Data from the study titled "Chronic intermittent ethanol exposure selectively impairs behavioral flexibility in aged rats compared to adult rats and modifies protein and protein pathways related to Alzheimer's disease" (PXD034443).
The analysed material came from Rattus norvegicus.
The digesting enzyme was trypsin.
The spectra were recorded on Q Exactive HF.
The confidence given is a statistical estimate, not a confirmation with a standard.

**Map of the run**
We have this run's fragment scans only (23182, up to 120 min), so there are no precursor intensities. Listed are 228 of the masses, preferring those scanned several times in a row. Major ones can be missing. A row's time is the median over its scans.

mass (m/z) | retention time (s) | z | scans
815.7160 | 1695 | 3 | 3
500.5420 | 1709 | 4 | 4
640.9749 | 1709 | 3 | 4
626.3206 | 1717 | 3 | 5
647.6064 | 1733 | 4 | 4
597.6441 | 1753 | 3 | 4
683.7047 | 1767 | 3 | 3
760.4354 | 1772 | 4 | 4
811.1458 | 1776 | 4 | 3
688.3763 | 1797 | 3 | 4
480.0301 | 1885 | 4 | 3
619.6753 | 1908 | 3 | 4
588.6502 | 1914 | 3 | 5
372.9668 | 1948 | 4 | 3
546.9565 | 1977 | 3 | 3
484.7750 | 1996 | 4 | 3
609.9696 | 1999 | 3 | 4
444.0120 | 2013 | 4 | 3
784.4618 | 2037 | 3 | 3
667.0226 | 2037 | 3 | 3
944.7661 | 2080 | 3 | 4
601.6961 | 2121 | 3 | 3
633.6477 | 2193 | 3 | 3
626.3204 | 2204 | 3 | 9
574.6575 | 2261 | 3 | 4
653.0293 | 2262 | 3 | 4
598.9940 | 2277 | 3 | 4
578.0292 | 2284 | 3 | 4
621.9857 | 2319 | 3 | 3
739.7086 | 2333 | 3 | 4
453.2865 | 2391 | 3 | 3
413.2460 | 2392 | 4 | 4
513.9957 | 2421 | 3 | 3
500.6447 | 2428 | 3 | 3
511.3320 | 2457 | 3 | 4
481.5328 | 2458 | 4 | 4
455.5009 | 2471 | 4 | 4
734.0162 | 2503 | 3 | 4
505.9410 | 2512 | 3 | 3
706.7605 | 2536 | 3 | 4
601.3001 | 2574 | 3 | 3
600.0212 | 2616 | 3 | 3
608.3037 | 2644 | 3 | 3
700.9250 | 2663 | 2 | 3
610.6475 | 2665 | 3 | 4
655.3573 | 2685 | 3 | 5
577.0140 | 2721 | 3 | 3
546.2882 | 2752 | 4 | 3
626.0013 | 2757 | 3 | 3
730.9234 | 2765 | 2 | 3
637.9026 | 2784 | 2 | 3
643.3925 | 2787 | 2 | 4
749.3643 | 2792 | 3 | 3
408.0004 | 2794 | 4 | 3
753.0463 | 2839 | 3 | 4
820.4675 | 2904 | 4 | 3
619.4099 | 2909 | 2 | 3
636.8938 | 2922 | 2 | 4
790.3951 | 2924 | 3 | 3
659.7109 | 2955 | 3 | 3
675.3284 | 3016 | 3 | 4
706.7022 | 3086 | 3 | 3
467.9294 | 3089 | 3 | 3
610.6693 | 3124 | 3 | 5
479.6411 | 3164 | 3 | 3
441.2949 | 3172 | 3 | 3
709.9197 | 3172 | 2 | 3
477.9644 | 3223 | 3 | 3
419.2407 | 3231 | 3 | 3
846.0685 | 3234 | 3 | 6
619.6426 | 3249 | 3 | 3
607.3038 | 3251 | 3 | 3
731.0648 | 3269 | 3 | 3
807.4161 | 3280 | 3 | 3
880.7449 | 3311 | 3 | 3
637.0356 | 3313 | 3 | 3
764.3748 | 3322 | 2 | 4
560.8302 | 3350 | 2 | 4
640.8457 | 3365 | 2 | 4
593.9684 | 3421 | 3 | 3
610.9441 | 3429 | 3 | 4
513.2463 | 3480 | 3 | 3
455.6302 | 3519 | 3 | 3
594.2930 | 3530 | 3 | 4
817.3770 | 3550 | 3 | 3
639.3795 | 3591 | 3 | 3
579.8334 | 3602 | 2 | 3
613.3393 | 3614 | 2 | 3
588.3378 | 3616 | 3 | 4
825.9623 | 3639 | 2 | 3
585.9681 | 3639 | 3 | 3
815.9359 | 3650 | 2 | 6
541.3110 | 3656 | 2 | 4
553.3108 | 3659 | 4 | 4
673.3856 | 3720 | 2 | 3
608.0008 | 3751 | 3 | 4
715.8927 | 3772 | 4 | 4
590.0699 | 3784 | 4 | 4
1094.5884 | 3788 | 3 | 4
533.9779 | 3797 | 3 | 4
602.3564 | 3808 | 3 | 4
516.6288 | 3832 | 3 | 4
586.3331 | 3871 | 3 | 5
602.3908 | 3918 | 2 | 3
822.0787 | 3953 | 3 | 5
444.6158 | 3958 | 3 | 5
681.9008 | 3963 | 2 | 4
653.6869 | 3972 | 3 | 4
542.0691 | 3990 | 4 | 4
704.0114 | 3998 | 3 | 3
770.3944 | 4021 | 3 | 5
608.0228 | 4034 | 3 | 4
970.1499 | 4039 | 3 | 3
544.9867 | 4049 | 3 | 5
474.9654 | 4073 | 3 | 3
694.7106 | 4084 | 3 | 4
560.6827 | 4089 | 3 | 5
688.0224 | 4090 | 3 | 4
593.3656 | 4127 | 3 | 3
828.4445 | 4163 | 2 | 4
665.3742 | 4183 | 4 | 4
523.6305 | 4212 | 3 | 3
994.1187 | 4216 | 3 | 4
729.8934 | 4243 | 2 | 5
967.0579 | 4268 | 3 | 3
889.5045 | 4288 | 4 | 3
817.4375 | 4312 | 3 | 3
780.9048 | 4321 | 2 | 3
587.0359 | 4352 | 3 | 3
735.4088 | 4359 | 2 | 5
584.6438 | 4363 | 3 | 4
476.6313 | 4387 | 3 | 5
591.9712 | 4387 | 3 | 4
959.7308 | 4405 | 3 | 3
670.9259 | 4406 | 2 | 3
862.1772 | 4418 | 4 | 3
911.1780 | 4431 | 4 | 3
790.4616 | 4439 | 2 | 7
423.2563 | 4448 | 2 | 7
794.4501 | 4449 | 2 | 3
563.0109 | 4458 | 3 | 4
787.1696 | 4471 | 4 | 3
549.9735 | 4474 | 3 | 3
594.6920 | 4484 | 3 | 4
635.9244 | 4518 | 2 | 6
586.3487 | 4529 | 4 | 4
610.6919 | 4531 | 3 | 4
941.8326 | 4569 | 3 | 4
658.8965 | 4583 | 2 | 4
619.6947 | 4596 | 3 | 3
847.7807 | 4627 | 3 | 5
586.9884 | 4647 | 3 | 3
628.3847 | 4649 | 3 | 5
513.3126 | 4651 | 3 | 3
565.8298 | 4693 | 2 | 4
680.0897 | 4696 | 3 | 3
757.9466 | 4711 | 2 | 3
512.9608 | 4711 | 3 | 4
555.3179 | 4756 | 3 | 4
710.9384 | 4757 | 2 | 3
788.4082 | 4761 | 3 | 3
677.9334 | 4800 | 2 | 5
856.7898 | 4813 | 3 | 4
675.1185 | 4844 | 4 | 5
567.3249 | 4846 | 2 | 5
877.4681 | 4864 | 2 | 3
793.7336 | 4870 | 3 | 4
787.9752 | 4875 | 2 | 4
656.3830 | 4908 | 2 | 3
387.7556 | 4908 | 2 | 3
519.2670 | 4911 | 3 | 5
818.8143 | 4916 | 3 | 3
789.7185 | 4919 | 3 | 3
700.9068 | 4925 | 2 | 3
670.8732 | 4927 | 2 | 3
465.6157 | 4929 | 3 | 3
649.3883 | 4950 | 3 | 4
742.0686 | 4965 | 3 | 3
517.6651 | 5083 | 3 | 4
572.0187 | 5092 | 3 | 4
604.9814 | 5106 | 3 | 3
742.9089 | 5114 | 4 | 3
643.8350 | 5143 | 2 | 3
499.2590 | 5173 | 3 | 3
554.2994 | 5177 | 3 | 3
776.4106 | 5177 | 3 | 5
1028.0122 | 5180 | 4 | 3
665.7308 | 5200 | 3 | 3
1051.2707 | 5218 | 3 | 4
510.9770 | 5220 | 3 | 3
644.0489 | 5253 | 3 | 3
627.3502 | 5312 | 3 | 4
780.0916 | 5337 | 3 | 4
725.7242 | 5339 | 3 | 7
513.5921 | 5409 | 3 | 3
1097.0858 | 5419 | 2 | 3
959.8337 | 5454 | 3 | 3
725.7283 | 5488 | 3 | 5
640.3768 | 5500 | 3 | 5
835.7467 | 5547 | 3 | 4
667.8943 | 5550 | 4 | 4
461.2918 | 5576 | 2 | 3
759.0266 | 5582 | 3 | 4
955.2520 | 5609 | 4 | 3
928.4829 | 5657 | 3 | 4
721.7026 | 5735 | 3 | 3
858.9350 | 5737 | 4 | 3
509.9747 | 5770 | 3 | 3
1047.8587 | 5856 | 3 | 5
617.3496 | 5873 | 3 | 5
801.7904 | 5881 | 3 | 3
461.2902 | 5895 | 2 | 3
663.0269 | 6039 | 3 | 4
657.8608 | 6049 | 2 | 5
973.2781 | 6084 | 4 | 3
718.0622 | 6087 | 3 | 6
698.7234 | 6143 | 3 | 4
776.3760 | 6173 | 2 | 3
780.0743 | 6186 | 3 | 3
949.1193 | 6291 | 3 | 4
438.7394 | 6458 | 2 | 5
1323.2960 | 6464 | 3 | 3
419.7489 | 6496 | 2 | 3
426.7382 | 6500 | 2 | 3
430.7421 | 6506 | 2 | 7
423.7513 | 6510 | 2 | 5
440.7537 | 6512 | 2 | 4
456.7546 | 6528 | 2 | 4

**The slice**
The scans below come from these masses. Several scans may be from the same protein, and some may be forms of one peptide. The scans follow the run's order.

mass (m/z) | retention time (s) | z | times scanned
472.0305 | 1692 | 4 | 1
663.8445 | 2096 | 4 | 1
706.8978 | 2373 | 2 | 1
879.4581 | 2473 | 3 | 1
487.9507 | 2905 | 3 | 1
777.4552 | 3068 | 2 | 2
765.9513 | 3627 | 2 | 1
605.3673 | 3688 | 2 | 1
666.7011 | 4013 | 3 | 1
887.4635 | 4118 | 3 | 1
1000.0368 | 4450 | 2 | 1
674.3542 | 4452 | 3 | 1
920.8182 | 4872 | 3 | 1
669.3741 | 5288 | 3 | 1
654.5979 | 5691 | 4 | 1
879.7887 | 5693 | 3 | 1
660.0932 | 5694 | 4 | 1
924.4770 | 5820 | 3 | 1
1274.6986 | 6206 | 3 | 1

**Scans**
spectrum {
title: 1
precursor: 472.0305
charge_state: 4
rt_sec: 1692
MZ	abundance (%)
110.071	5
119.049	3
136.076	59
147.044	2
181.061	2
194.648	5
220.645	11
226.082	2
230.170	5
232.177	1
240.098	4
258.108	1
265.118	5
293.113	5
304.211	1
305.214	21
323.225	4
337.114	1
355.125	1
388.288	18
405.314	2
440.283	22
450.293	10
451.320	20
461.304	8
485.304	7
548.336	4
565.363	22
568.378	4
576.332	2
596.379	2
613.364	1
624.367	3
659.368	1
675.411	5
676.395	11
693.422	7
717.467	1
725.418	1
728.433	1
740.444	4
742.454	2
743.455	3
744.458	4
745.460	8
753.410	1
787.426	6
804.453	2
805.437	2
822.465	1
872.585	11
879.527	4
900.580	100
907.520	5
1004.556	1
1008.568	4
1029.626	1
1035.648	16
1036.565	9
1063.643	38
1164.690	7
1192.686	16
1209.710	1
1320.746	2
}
Peaks accounted for: [(451.320, "y1 +K(+304.21)"), (565.363, "y2 +N"), (693.422, "y3 +Q"), (822.465, "y4 +E"), (900.580, "b2 +(+304.21)-YK(+304.21)"), (1063.643, "b3 +Y"), (1192.686, "b4 +E"), (1320.746, "b5 +Q"), (548.336, "y2-NH3"), (675.411, "y3-H2O"), (676.395, "y3-NH3"), (804.453, "y4-H2O"), (805.437, "y4-NH3"), (440.283, "a1"), (872.585, "a2"), (1035.648, "a3"), (1164.690, "a4"), (240.098, "int(EQ-H2O)"), (258.108, "int(EQ)"), (265.118, "int(YE-CO)"), (293.113, "int(YE)"), (725.418, "int(K(+304.21)YE)"), (136.076, "immonium Y"), (305.214, "whole tag")]
Candidates:
  (+304.21)-YK(+304.21)YEQNK(+304.21), 99%
From: Guanine nucleotide-binding protein subunit alpha-11 (Gna11, Q9JID2)

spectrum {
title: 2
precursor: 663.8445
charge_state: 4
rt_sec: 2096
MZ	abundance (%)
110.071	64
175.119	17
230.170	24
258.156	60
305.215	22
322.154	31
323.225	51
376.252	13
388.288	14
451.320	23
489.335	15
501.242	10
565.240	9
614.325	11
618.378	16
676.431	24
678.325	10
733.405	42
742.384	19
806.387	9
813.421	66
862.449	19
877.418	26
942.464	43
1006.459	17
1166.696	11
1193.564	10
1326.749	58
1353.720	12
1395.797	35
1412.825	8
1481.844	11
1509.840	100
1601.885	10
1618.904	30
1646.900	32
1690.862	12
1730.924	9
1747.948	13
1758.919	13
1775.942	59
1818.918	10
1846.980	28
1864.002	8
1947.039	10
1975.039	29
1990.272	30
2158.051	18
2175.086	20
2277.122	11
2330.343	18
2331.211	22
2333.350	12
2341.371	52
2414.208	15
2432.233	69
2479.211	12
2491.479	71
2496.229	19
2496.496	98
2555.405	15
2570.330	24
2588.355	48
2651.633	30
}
Peaks accounted for: [(175.119, "y1 +R"), (322.154, "y2 +M(+15.99)"), (565.240, "y4 +QD"), (678.325, "y5 +I"), (806.387, "y6 +Q"), (877.418, "y7 +A"), (1006.459, "y8 +E"), (2277.122, "y16"), (376.252, "b1 +(+304.21)-A"), (489.335, "b2 +L"), (618.378, "b3 +E"), (733.405, "b4 +D"), (862.449, "b5 +E"), (1395.797, "b7 +TK(+304.21)"), (1509.840, "b8 +N"), (1646.900, "b9 +H"), (1775.942, "b10 +E"), (1846.980, "b11 +A"), (1975.039, "b12 +Q"), (2331.211, "b15 +IQD"), (258.156, "y2-CH4SO"), (501.242, "y4-CH4SO"), (614.325, "y5-CH4SO"), (742.384, "y6-CH4SO"), (813.421, "y7-CH4SO"), (942.464, "y8-CH4SO"), (1193.564, "y10-CH4SO"), (1758.919, "b10-NH3"), (1481.844, "a8"), (1618.904, "a9"), (1747.948, "a10"), (1947.039, "a12"), (110.071, "immonium H"), (305.215, "whole tag")]
Candidates:
  (+304.21)-ALEDETK(+304.21)NHEAQIQDM(+15.99)R, 99%
From: Myosin-10 (Myh10, Q9JLT0)

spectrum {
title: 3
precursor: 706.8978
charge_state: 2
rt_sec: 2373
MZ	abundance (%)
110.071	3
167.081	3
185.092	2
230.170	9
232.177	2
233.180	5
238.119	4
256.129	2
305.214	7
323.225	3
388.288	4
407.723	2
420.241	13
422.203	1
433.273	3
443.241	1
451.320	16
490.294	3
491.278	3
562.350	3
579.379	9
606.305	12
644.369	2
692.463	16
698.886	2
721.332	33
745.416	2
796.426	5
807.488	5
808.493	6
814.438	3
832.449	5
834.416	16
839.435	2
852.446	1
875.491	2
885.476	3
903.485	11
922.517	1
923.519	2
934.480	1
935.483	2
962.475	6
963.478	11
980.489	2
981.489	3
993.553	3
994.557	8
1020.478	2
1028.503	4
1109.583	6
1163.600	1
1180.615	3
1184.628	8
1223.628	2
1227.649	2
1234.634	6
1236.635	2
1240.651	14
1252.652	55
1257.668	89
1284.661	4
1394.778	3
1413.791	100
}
Peaks accounted for: [(451.320, "y1 +K(+304.21)"), (579.379, "y2 +Q"), (692.463, "y3 +L"), (807.488, "y4 +D"), (922.517, "y5 +D"), (993.553, "y6 +A"), (420.241, "b1 +(+304.21)-D"), (491.278, "b2 +A"), (606.305, "b3 +D"), (721.332, "b4 +D"), (834.416, "b5 +L"), (962.475, "b6 +Q"), (562.350, "y2-NH3"), (934.480, "a6"), (305.214, "whole tag")]
Candidates:
  (+304.21)-DADDLQK(+304.21), 99%
From: Apolipoprotein E (Apoe, P02650)

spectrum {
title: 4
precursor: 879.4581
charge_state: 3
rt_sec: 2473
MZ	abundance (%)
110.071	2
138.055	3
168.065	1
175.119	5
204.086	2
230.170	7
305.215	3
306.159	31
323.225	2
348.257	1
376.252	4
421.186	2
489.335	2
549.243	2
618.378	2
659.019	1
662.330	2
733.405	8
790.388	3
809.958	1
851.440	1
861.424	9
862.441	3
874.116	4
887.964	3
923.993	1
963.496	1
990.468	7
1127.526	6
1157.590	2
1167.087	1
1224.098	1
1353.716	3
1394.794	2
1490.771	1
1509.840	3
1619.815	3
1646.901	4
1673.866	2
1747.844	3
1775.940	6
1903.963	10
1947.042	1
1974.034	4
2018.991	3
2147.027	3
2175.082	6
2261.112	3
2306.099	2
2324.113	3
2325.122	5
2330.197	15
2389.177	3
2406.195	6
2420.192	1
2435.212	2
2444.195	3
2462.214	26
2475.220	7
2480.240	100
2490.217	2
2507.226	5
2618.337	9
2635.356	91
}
Compared with scan 2, this peptide measures about 16.00 Da lighter. The peaks in common include that scan's b2, b3, b4, b5, b8, b9, b10 and y1. Moved by the same mass: that scan's y2 to 306.159, y4 to 549.243, y5 to 662.330, y6 to 790.388, y7 to 861.424.
Peaks accounted for: [(175.119, "y1 +R"), (306.159, "y2 +M"), (421.186, "y3 +D"), (549.243, "y4 +Q"), (662.330, "y5 +I"), (790.388, "y6 +Q"), (861.424, "y7 +A"), (990.468, "y8 +E"), (1127.526, "y9 +H"), (1673.866, "y11 +K(+304.21)N"), (887.964, "y12++ +T"), (1903.963, "y13 +E"), (2018.991, "y14 +D"), (2261.112, "y16 +LE"), (376.252, "b1 +(+304.21)-A"), (489.335, "b2 +L"), (618.378, "b3 +E"), (733.405, "b4 +D"), (862.441, "b5 +E"), (963.496, "b6 +T"), (1509.840, "b8 +K(+304.21)N"), (1646.901, "b9 +H"), (1775.940, "b10 +E"), (923.993, "b11++ +A"), (1157.590, "b15-NH3++"), (348.257, "a1"), (110.071, "immonium H"), (305.215, "whole tag")]
Candidates:
  (+304.21)-ALEDETK(+304.21)NHEAQIQDMR, 99%
From: Myosin-10 (Myh10, Q9JLT0)

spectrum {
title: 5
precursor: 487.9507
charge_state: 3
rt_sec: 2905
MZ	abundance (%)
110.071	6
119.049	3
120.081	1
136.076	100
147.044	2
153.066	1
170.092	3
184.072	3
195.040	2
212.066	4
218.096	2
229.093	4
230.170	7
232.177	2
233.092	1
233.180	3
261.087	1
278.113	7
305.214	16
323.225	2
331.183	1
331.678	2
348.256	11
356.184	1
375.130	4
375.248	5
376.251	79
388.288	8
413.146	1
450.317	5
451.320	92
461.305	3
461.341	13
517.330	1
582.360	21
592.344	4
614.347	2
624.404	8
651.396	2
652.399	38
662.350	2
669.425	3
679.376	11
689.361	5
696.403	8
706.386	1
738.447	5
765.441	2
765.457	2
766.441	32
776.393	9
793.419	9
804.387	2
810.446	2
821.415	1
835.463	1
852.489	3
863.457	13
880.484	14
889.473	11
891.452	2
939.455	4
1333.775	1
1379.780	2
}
Peaks accounted for: [(451.320, "y1 +K(+304.21)"), (582.360, "y2 +M"), (696.403, "y3 +N"), (810.446, "y4 +N"), (376.251, "b1 +(+304.21)-A"), (652.399, "b3 +IY"), (766.441, "b4 +N"), (880.484, "b5 +N"), (679.376, "y3-NH3"), (793.419, "y4-NH3"), (863.457, "b5-NH3"), (348.256, "a1"), (461.341, "a2"), (624.404, "a3"), (738.447, "a4"), (852.489, "a5"), (229.093, "int(NN)"), (278.113, "int(YN)"), (136.076, "immonium Y"), (305.214, "whole tag")]
Candidates:
  (+304.21)-AIYNNMK(+304.21), 99%
From: Sarcoplasmic/endoplasmic reticulum calcium ATPase 2 (Atp2a2, P11507) (or a close relative)

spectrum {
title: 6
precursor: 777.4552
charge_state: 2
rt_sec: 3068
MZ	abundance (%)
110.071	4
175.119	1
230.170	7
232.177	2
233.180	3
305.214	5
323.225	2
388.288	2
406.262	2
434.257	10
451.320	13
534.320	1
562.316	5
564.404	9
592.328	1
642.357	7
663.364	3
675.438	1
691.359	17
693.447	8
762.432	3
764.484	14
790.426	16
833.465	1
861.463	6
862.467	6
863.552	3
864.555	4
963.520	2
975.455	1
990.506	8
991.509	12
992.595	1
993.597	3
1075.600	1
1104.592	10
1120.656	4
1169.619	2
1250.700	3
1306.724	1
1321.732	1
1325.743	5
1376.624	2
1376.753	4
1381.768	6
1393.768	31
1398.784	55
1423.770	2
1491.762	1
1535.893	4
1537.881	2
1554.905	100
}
Peaks accounted for: [(451.320, "y1 +K(+304.21)"), (564.404, "y2 +L"), (693.447, "y3 +E"), (764.484, "y4 +A"), (863.552, "y5 +V"), (992.595, "y6 +E"), (1120.656, "y7 +Q"), (434.257, "b1 +(+304.21)-E"), (562.316, "b2 +Q"), (691.359, "b3 +E"), (790.426, "b4 +V"), (861.463, "b5 +A"), (990.506, "b6 +E"), (675.438, "y3-H2O"), (406.262, "a1"), (534.320, "a2"), (663.364, "a3"), (762.432, "a4"), (833.465, "a5"), (305.214, "whole tag")]
Candidates:
  (+304.21)-EQEVAELK(+304.21), 99%
From: Myosin-10 (Myh10, Q9JLT0)

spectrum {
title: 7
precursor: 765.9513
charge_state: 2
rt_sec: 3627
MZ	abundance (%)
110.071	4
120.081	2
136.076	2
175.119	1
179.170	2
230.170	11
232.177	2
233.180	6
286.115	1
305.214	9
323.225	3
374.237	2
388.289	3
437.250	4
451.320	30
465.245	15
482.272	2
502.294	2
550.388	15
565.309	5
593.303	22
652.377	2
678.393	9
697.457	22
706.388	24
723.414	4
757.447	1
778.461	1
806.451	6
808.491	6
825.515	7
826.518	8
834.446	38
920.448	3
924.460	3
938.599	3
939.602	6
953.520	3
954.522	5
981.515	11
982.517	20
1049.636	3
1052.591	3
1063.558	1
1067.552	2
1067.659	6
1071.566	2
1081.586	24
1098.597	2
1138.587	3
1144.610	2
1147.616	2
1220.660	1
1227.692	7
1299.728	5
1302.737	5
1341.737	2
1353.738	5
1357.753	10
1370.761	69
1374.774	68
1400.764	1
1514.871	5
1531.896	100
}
Peaks accounted for: [(451.320, "y1 +K(+304.21)"), (550.388, "y2 +V"), (697.457, "y3 +F"), (825.515, "y4 +Q"), (938.599, "y5 +L"), (465.245, "b1 +(+304.21)-C(+57.02)"), (593.303, "b2 +Q"), (706.388, "b3 +L"), (834.446, "b4 +Q"), (981.515, "b5 +F"), (808.491, "y4-NH3"), (1049.636, "y6-NH3"), (1063.558, "b6-NH3"), (437.250, "a1"), (565.309, "a2"), (678.393, "a3"), (806.451, "a4"), (953.520, "a5"), (120.081, "immonium F"), (305.214, "whole tag")]
Candidates:
  (+304.21)-C(+57.02)QLQFVK(+304.21), 99%
From: MTCL family member 3 (Mtcl3, A0ABK0L8H3)

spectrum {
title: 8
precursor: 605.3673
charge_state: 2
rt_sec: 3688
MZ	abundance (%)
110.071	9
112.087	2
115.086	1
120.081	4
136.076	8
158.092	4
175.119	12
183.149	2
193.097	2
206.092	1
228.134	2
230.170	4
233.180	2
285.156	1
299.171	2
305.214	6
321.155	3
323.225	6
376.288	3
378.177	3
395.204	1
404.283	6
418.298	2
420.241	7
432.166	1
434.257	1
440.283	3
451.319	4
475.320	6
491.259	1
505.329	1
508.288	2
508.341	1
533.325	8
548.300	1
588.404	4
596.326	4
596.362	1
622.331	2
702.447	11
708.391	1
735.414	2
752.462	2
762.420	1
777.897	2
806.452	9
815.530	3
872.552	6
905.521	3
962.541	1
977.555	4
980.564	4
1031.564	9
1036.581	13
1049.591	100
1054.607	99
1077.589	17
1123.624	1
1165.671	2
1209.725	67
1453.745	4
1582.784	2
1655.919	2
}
Peaks accounted for: [(175.119, "y1 +R"), (395.204, "y3 +GY"), (508.288, "y4 +L"), (622.331, "y5 +N"), (735.414, "y6 +I"), (806.452, "y7 +A"), (404.283, "b1 +(+304.21)-V"), (475.320, "b2 +A"), (588.404, "b3 +I"), (702.447, "b4 +N"), (815.530, "b5 +L"), (872.552, "b6 +G"), (158.092, "y1-NH3"), (321.155, "y2-NH3"), (378.177, "y3-NH3"), (491.259, "y4-NH3"), (376.288, "a1"), (596.362, "precursor-H2O++"), (1209.725, "precursor"), (112.087, "immonium R-NH3"), (136.076, "immonium Y"), (305.214, "whole tag")]
Candidates:
  (+304.21)-VAINLGYR, 99%
From: 1,5-anhydro-D-fructose reductase (Akr1e2, Q5U1Y4)

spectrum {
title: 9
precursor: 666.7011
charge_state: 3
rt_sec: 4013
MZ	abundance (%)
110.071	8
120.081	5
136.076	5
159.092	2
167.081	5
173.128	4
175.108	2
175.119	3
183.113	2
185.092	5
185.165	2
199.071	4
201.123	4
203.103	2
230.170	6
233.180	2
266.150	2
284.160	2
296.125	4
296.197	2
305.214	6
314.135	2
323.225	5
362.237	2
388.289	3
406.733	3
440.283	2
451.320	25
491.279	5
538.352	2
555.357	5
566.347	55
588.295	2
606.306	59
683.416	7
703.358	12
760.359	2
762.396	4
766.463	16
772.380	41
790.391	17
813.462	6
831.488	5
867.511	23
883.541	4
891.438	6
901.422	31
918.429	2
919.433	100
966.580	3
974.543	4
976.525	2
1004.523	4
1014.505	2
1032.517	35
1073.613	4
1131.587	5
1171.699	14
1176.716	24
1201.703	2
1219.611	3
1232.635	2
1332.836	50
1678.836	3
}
Peaks accounted for: [(451.320, "y1 +K(+304.21)"), (566.347, "y2 +D"), (766.463, "y4 +TV"), (867.511, "y5 +T"), (966.580, "y6 +V"), (362.237, "b1 +(+304.21)-G"), (491.279, "b2 +E"), (606.306, "b3 +D"), (703.358, "b4 +P"), (790.391, "b5 +S"), (919.433, "b6 +E"), (1032.517, "b7 +L"), (1131.587, "b8 +V"), (1232.635, "b9 +T"), (588.295, "b3-H2O"), (772.380, "b5-H2O"), (901.422, "b6-H2O"), (1014.505, "b7-H2O"), (762.396, "a5"), (891.438, "a6"), (1004.523, "a7"), (167.081, "int(PS-H2O)"), (173.128, "int(VT-CO)"), (175.108, "int(TT-CO)"), (183.113, "int(VT-H2O)"), (185.092, "int(PS)"), (201.123, "int(VT)"), (203.103, "int(TT)"), (296.125, "int(PSE-H2O)"), (314.135, "int(PSE)"), (305.214, "whole tag")]
Candidates:
  (+304.21)-GEDPSELVTTVDK(+304.21), 99%
From: LEM domain nuclear envelope protein 2 (Lemd2, A0ABK0LKT7)

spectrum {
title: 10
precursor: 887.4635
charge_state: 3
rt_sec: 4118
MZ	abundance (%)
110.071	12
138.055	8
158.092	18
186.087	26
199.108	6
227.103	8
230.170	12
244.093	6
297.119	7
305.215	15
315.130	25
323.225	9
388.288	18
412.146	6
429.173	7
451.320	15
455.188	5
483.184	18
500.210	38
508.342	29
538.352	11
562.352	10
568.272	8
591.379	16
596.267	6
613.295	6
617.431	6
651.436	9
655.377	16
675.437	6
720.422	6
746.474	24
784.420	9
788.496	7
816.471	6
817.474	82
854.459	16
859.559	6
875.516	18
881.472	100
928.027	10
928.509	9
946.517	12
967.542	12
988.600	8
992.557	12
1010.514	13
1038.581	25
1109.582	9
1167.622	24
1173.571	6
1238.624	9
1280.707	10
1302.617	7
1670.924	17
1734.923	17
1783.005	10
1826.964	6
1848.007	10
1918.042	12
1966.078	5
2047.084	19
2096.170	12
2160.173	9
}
Peaks accounted for: [(451.320, "y1 +K(+304.21)"), (508.342, "y2 +G"), (655.377, "y3 +M(+15.99)"), (784.420, "y4 +E"), (881.472, "y5 +P"), (1010.514, "y6 +E"), (1173.571, "y7 +Y"), (1302.617, "y8 +E"), (1734.923, "y9 +K(+304.21)"), (1848.007, "y10 +L"), (186.087, "b2 +NA"), (315.130, "b3 +E"), (429.173, "b4 +N"), (500.210, "b5 +A"), (613.295, "b6 +I"), (591.379, "y3-CH4SO"), (720.422, "y4-CH4SO"), (817.474, "y5-CH4SO"), (946.517, "y6-CH4SO"), (1109.582, "y7-CH4SO"), (1238.624, "y8-CH4SO"), (1670.924, "y9-CH4SO"), (297.119, "b3-H2O"), (412.146, "b4-NH3"), (483.184, "b5-NH3"), (596.267, "b6-NH3"), (158.092, "a2"), (199.108, "int(EP-CO)"), (227.103, "int(EP)"), (244.093, "int(EN)"), (562.352, "int(K(+304.21)E)"), (617.431, "int(ALK(+304.21))"), (675.437, "int(LK(+304.21)E)"), (746.474, "int(EALK(+304.21))"), (854.459, "int(K(+304.21)EYE)"), (305.215, "whole tag")]
Candidates:
  NAENAIEALK(+304.21)EYEPEM(+15.99)GK(+304.21), 99%
From: Sarcoplasmic/endoplasmic reticulum calcium ATPase 2 (Atp2a2, P11507) (or a close relative)

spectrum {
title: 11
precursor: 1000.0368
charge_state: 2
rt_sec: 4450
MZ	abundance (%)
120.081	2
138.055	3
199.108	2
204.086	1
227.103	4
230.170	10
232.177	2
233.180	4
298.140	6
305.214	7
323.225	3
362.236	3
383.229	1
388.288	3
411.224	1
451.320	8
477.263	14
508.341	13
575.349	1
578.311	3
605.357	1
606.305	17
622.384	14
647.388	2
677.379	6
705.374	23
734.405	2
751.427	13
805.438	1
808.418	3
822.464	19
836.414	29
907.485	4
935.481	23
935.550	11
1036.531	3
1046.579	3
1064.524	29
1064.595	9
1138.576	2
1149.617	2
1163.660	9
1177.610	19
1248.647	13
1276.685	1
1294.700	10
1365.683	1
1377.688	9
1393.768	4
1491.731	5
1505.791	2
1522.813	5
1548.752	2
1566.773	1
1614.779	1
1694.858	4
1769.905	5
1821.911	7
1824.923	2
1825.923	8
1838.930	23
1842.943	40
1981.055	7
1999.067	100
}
Peaks accounted for: [(451.320, "y1 +K(+304.21)"), (508.341, "y2 +G"), (622.384, "y3 +N"), (751.427, "y4 +E"), (822.464, "y5 +A"), (935.550, "y6 +L"), (1064.595, "y7 +E"), (1163.660, "y8 +V"), (1294.700, "y9 +M"), (1393.768, "y10 +V"), (1522.813, "y11 +E"), (362.236, "b1 +(+304.21)-G"), (477.263, "b2 +D"), (606.305, "b3 +E"), (705.374, "b4 +V"), (836.414, "b5 +M"), (935.481, "b6 +V"), (1064.524, "b7 +E"), (1177.610, "b8 +L"), (1248.647, "b9 +A"), (1377.688, "b10 +E"), (1491.731, "b11 +N"), (1548.752, "b12 +G"), (605.357, "y3-NH3"), (734.405, "y4-NH3"), (805.438, "y5-NH3"), (1046.579, "y7-H2O"), (1276.685, "y9-H2O"), (1505.791, "y11-NH3"), (578.311, "a3"), (677.379, "a4"), (808.418, "a5"), (907.485, "a6"), (1036.531, "a7"), (1149.617, "a8"), (1999.067, "precursor"), (305.214, "whole tag")]
Candidates:
  (+304.21)-GDEVMVELAENGK(+304.21), 99%
From: Myosin-10 (Myh10, Q9JLT0)

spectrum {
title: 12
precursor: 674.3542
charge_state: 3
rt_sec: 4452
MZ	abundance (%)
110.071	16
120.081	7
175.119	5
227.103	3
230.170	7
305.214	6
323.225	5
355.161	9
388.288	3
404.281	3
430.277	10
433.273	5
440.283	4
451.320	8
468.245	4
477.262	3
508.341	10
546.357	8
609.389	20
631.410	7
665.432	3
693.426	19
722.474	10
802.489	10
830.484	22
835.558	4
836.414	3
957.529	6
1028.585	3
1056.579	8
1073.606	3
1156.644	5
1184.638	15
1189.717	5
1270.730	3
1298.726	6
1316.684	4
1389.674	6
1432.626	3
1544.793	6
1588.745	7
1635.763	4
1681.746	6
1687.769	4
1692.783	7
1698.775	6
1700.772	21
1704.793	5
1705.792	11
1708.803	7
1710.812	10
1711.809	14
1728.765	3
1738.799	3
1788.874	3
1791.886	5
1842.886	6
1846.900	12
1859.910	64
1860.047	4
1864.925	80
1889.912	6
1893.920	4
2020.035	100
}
Peaks accounted for: [(451.320, "y1 +K(+304.21)"), (508.341, "y2 +G"), (957.529, "y6"), (1316.684, "y9 +MVE"), (1544.793, "y11 +EV"), (477.262, "b2 +(+304.21)-GD"), (836.414, "b5 +EVM"), (305.214, "whole tag")]
Candidates:
  (+304.21)-GDEVMVELAENGK(+304.21) + a sodium ion in place of a proton (+21.982 Da) (site open), 40%
From: Myosin-10 (Myh10, Q9JLT0), if the peptide is right

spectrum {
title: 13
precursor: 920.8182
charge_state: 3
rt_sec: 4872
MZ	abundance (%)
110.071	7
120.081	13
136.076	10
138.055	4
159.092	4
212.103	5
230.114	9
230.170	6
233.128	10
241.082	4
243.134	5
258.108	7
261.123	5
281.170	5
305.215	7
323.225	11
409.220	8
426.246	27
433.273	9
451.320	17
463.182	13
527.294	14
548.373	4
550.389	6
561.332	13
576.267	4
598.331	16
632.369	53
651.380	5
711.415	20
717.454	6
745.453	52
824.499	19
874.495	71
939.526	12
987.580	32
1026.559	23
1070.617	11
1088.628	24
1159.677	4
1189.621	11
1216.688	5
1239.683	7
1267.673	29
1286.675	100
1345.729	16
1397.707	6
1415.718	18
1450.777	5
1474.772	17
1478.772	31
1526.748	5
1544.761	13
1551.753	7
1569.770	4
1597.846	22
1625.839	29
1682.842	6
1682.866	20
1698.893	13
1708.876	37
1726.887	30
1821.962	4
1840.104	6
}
Peaks accounted for: [(426.246, "y4"), (527.294, "y5 +T"), (598.331, "y6 +A"), (711.415, "y7 +I"), (824.499, "y8 +I"), (939.526, "y9 +D"), (1026.559, "y10 +S"), (1189.621, "y11 +Y"), (1286.675, "y12 +P"), (1415.718, "y13 +E"), (1544.761, "y14 +E"), (433.273, "b1 +(+304.21)-Q"), (561.332, "b2 +Q"), (632.369, "b3 +A"), (745.453, "b4 +I"), (874.495, "b5 +E"), (987.580, "b6 +L"), (1088.628, "b7 +T"), (1216.688, "b8 +Q"), (1345.729, "b9 +E"), (1474.772, "b10 +E"), (409.220, "y4-NH3"), (1397.707, "y13-H2O"), (1526.748, "y14-H2O"), (1070.617, "b7-H2O"), (717.454, "a4"), (212.103, "int(TQ-H2O)"), (230.114, "int(TQ)"), (233.128, "int(PY-CO)"), (243.134, "int(IE)"), (258.108, "int(QE)"), (261.123, "int(PY)"), (463.182, "int(PYSD)"), (576.267, "int(PYSDI)"), (136.076, "immonium Y"), (305.215, "whole tag")]
Candidates:
  (+304.21)-QQAIELTQEEPYSDIIATPGPR, 99%
From: RAD21 homolog (S. pombe) (Rad21, A0A8I6ANZ0)

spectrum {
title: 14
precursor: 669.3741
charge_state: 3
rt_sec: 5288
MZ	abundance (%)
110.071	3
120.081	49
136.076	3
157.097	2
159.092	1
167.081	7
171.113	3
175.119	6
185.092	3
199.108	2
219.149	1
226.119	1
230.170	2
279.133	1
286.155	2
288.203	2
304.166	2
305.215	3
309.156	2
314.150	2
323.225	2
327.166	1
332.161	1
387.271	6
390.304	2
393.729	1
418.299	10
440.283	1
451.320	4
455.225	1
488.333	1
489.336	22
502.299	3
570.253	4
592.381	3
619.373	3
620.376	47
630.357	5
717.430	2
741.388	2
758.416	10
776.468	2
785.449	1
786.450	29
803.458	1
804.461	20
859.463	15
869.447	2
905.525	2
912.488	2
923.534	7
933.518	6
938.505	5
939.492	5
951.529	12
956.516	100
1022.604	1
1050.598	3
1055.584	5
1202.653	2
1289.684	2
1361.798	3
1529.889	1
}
Peaks accounted for: [(175.119, "y1 +R"), (288.203, "y2 +L"), (387.271, "y3 +V"), (502.299, "y4 +D"), (630.357, "y5 +Q"), (758.416, "y6 +Q"), (859.463, "y7 +T"), (956.516, "y8 +P"), (1055.584, "y9 +V"), (1202.653, "y10 +F"), (1289.684, "y11 +S"), (418.299, "b1 +(+304.21)-I"), (489.336, "b2 +A"), (620.376, "b3 +M"), (717.430, "b4 +P"), (804.461, "b5 +S"), (951.529, "b6 +F"), (1050.598, "b7 +V"), (741.388, "y6-NH3"), (938.505, "y8-H2O"), (939.492, "y8-NH3"), (786.450, "b5-H2O"), (933.518, "b6-H2O"), (390.304, "a1"), (592.381, "a3"), (776.468, "a5"), (923.534, "a6"), (1022.604, "a7"), (157.097, "int(PS-CO)"), (167.081, "int(PS-H2O)"), (171.113, "int(PT-CO)"), (185.092, "int(PS)"), (199.108, "int(PT)"), (309.156, "int(PTQ-H2O)"), (314.150, "int(PSF-H2O)"), (327.166, "int(PTQ)"), (332.161, "int(PSF)"), (455.225, "int(PTQQ)"), (570.253, "int(PTQQD)"), (120.081, "immonium F"), (305.215, "whole tag")]
Candidates:
  (+304.21)-IAMPSFVPTQQDVLR, 99%
From: a variant or close relative of Guanine nucleotide-binding protein subunit alpha-11 (Gna11, Q9JID2)

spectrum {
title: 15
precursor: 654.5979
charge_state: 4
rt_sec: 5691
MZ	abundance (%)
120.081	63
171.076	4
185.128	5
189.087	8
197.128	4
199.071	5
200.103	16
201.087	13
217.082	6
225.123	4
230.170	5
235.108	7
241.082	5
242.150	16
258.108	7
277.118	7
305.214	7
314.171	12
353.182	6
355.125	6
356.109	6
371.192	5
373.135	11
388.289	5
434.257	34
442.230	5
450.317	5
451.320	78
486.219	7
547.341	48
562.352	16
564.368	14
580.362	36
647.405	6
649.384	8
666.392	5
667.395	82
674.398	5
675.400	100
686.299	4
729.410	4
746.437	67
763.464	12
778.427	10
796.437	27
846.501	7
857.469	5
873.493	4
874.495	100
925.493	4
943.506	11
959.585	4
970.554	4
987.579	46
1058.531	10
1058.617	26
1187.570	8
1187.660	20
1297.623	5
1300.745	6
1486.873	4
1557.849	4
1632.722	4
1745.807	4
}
Peaks accounted for: [(451.320, "y1 +K(+304.21)"), (580.362, "y2 +E"), (667.395, "y3 +S"), (796.437, "y4 +E"), (943.506, "y5 +F"), (1058.531, "y6 +D"), (1187.570, "y7 +E"), (434.257, "b1 +(+304.21)-E"), (547.341, "b2 +L"), (675.400, "b3 +Q"), (746.437, "b4 +A"), (874.495, "b5 +Q"), (987.579, "b6 +I"), (1058.617, "b7 +A"), (1187.660, "b8 +E"), (1300.745, "b9 +L"), (1557.849, "b11 +QE"), (562.352, "y2-H2O"), (649.384, "y3-H2O"), (778.427, "y4-H2O"), (925.493, "y5-H2O"), (1297.623, "y8-H2O"), (729.410, "b4-NH3"), (857.469, "b5-NH3"), (970.554, "b6-NH3"), (647.405, "a3"), (846.501, "a5"), (959.585, "a6"), (185.128, "int(IA)"), (189.087, "int(ES-CO)"), (199.071, "int(ES-H2O)"), (200.103, "int(QA)"), (201.087, "int(AE)"), (217.082, "int(ES)"), (242.150, "int(LQ)"), (258.108, "int(QE)"), (277.118, "int(FE)"), (314.171, "int(IAE)"), (353.182, "int(ELQ-H2O)"), (355.125, "int(QED-H2O)"), (371.192, "int(ELQ)"), (373.135, "int(QED)"), (442.230, "int(QIAE)"), (486.219, "int(LQED)"), (120.081, "immonium F"), (305.214, "whole tag")]
Candidates:
  (+304.21)-ELQAQIAELQEDFESEK(+304.21), 99%
From: Myosin-10 (Myh10, Q9JLT0)

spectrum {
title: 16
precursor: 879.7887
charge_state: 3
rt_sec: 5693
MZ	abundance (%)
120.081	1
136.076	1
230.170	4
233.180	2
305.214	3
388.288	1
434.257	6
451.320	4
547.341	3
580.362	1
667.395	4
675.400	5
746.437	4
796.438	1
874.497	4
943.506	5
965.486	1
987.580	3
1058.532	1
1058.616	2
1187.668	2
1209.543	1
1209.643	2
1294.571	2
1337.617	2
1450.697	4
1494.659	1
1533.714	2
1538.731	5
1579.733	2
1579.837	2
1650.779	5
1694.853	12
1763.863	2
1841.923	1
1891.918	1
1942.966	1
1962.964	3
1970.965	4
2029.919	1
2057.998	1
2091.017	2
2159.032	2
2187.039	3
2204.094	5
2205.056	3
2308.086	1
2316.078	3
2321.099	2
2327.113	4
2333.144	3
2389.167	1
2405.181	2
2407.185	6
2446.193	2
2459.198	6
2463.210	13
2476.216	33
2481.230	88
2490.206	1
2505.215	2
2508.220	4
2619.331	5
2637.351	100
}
Peaks accounted for: no ion series assigned
Candidates: unknown

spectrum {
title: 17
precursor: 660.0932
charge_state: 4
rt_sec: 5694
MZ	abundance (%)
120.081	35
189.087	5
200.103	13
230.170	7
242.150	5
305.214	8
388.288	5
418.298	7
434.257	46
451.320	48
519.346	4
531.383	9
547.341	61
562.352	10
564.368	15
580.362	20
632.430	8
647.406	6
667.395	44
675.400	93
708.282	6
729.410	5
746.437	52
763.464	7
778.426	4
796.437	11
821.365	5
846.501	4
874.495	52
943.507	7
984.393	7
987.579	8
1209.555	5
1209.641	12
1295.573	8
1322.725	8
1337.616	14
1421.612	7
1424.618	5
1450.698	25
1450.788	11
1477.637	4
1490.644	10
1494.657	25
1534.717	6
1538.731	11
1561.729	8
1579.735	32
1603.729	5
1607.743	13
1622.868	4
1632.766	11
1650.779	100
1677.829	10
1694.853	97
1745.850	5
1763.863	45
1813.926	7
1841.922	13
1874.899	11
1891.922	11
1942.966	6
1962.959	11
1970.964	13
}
Compared with scan 15, the neutral mass is about 21.98 Da heavier. Recurring here: that scan's b4, b5, b6, y1, y2, y3, y4 and y5. Moved by the same mass: scan 15's y7 to 1209.555.
Peaks accounted for: [(451.320, "y1 +K(+304.21)"), (580.362, "y2 +E"), (667.395, "y3 +S"), (796.437, "y4 +E"), (943.507, "y5 +F"), (1209.555, "y7 +ED(+21.98)"), (1337.616, "y8 +Q"), (1450.698, "y9 +L"), (1579.735, "y10 +E"), (1650.779, "y11 +A"), (1763.863, "y12 +I"), (1891.922, "y13 +Q"), (1962.959, "y14 +A"), (434.257, "b1 +(+304.21)-E"), (547.341, "b2 +L"), (675.400, "b3 +Q"), (746.437, "b4 +A"), (874.495, "b5 +Q"), (987.579, "b6 +I"), (1694.853, "b12"), (1841.922, "b13 +F"), (1970.964, "b14 +E"), (562.352, "y2-H2O"), (778.426, "y4-H2O"), (1561.729, "y10-H2O"), (1632.766, "y11-H2O"), (1745.850, "y12-H2O"), (1874.899, "y13-NH3"), (729.410, "b4-NH3"), (1677.829, "b12-NH3"), (519.346, "a2"), (647.406, "a3"), (846.501, "a5"), (1813.926, "a13"), (1942.966, "a14"), (200.103, "int(QA)"), (242.150, "int(LQ)"), (120.081, "immonium F"), (305.214, "whole tag")]
Candidates:
  (+304.21)-ELQAQIAELQEDFESEK(+304.21) with a sodium ion in place of a proton (+21.982 Da); the site is not settled, 90%
From: Myosin-10 (Myh10, Q9JLT0)

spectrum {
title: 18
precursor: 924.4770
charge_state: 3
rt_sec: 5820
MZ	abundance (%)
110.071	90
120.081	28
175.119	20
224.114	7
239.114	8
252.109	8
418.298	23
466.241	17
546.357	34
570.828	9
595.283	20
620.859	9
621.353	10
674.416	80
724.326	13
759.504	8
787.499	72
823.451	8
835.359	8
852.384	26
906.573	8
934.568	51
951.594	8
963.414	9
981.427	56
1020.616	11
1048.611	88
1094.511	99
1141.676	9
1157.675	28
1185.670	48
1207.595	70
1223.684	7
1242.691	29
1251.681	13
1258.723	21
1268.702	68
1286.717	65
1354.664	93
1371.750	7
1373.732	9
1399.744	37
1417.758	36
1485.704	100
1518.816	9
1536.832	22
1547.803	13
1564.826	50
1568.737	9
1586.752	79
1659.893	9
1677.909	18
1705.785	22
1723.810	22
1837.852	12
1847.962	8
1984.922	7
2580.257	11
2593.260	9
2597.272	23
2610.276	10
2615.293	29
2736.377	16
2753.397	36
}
Peaks accounted for: [(175.119, "y1 +R"), (466.241, "y3 +YQ"), (595.283, "y4 +E"), (724.326, "y5 +E"), (852.384, "y6 +Q"), (981.427, "y7 +E"), (1094.511, "y8 +L"), (1207.595, "y9 +I"), (1354.664, "y10 +F"), (1485.704, "y11 +M"), (1586.752, "y12 +T"), (1723.810, "y13 +H"), (1837.852, "y14 +N"), (1984.922, "y15 +F"), (418.298, "b1 +(+304.21)-L"), (546.357, "b2 +Q"), (674.416, "b3 +Q"), (787.499, "b4 +L"), (934.568, "b5 +F"), (1048.611, "b6 +N"), (1185.670, "b7 +H"), (1286.717, "b8 +T"), (1417.758, "b9 +M"), (1564.826, "b10 +F"), (1677.909, "b11 +I"), (835.359, "y6-NH3"), (963.414, "y7-H2O"), (1568.737, "y12-H2O"), (1268.702, "b8-H2O"), (1399.744, "b9-H2O"), (1547.803, "b10-NH3"), (1659.893, "b11-H2O"), (2580.257, "b18-NH3"), (759.504, "a4"), (906.573, "a5"), (1020.616, "a6"), (1157.675, "a7"), (1258.723, "a8"), (1536.832, "a10"), (224.114, "int(NH-CO)"), (239.114, "int(HT)"), (252.109, "int(NH)"), (110.071, "immonium H"), (120.081, "immonium F")]
Candidates:
  (+304.21)-LQQLFNHTMFILEQEEYQR, 99%
From: Myosin-10 (Myh10, Q9JLT0) (or a close relative)

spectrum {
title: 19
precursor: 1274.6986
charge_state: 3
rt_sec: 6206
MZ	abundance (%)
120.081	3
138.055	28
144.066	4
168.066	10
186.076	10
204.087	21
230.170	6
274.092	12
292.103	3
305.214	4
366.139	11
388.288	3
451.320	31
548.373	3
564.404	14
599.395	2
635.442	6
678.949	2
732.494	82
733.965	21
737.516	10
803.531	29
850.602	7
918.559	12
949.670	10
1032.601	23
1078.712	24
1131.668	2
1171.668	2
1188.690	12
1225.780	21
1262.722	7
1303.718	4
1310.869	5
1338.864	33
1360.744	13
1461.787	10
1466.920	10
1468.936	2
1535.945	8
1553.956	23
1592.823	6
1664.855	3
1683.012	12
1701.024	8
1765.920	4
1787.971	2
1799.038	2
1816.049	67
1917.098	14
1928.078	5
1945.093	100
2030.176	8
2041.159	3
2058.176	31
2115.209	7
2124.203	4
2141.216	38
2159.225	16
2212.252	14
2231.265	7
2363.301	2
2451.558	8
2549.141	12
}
Peaks accounted for: [(451.320, "y1 +K(+304.21)"), (564.404, "y2 +L"), (635.442, "y3 +A"), (732.494, "y4 +P"), (803.531, "y5 +A"), (918.559, "y6 +D"), (1032.601, "y7 +N"), (1131.668, "y8 +V"), (1188.690, "y9 +G"), (1303.718, "y10 +D"), (1360.744, "y11 +G"), (1461.787, "y12 +T"), (1592.823, "y13 +M"), (737.516, "b1 +(+304.21)-K(+304.21)"), (850.602, "b2 +I"), (949.670, "b3 +V"), (1078.712, "b4 +E"), (1225.780, "b5 +F"), (1338.864, "b6 +L"), (1466.920, "b7 +Q"), (733.965, "b7++"), (1553.956, "b8 +S"), (1701.024, "b9 +F"), (1816.049, "b10 +D"), (1945.093, "b11 +E"), (2058.176, "b12 +I"), (2159.225, "b13 +T"), (1171.668, "y9-NH3"), (1535.945, "b8-H2O"), (1683.012, "b9-H2O"), (1799.038, "b10-NH3"), (1928.078, "b11-NH3"), (2041.159, "b12-NH3"), (2141.216, "b13-H2O"), (2212.252, "b14-H2O"), (1310.869, "a6"), (1917.098, "a11"), (2030.176, "a12"), (120.081, "immonium F"), (305.214, "whole tag")]
Candidates:
  (+304.21)-K(+304.21)IVEFLQSFDEITAMTGDGVNDAPALK(+304.21), 99%
From: Sarcoplasmic/endoplasmic reticulum calcium ATPase 2 (Atp2a2, P11507)

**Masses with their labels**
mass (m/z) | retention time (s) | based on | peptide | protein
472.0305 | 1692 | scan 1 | (+304.21)-YK(+304.21)YEQNK(+304.21) | Gna11
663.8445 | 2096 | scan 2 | (+304.21)-ALEDETK(+304.21)NHEAQIQDM(+15.99)R | Myh10
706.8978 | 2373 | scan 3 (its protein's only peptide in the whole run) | (+304.21)-DADDLQK(+304.21) | Apoe (rests on one peptide)
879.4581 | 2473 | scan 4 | (+304.21)-ALEDETK(+304.21)NHEAQIQDMR | Myh10
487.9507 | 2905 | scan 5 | (+304.21)-AIYNNMK(+304.21) | Atp2a2 (or a close relative)
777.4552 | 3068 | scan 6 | (+304.21)-EQEVAELK(+304.21) | Myh10
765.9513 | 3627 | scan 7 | (+304.21)-C(+57.02)QLQFVK(+304.21) | Mtcl3
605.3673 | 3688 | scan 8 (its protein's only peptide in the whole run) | (+304.21)-VAINLGYR | Akr1e2 (rests on one peptide)
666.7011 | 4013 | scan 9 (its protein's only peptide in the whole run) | (+304.21)-GEDPSELVTTVDK(+304.21) | Lemd2 (rests on one peptide)
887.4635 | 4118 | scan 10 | NAENAIEALK(+304.21)EYEPEM(+15.99)GK(+304.21) | Atp2a2 (or a close relative)
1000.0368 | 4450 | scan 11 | (+304.21)-GDEVMVELAENGK(+304.21) | Myh10
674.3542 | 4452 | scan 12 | (+304.21)-GDEVMVELAENGK(+304.21) plus a sodium ion in place of a proton (+21.982 Da), site not determined (only a guess) | Myh10, if the peptide is right
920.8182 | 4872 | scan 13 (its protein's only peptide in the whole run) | (+304.21)-QQAIELTQEEPYSDIIATPGPR | Rad21 (rests on one peptide)
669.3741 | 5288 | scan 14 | (+304.21)-IAMPSFVPTQQDVLR | a variant or close relative of Gna11
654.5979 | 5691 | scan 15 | (+304.21)-ELQAQIAELQEDFESEK(+304.21) | Myh10
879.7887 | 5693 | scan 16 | not assigned | -
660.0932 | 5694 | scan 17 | (+304.21)-ELQAQIAELQEDFESEK(+304.21), carrying a sodium ion in place of a proton (+21.982 Da) at an undetermined site | Myh10
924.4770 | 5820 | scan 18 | (+304.21)-LQQLFNHTMFILEQEEYQR | Myh10 (or a close relative)
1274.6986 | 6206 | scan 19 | (+304.21)-K(+304.21)IVEFLQSFDEITAMTGDGVNDAPALK(+304.21) | Atp2a2

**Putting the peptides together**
- Scans 1 and 14: 2 peptides of Guanine nucleotide-binding protein subunit alpha-11 (Gna11, Q9JID2) or of its close relatives.
- Scans 2, 4, 6, 11, 15, 17 and 18: 5 peptides of Myosin-10 (Myh10, Q9JLT0). These scans cover residues 55-67, 483-501, 1115-1131, 1173-1180 and 1182-1198 of its 1976 residues. 1 of the peptides could also come from a close relative. Scan 12 may belong here too.
- Scans 5, 10 and 19: 3 peptides of Sarcoplasmic/endoplasmic reticulum calcium ATPase 2 (Atp2a2, P11507). These scans cover residues 111-128, 685-711 and 751-757 of its 1043 residues. 2 of the peptides could also come from a close relative.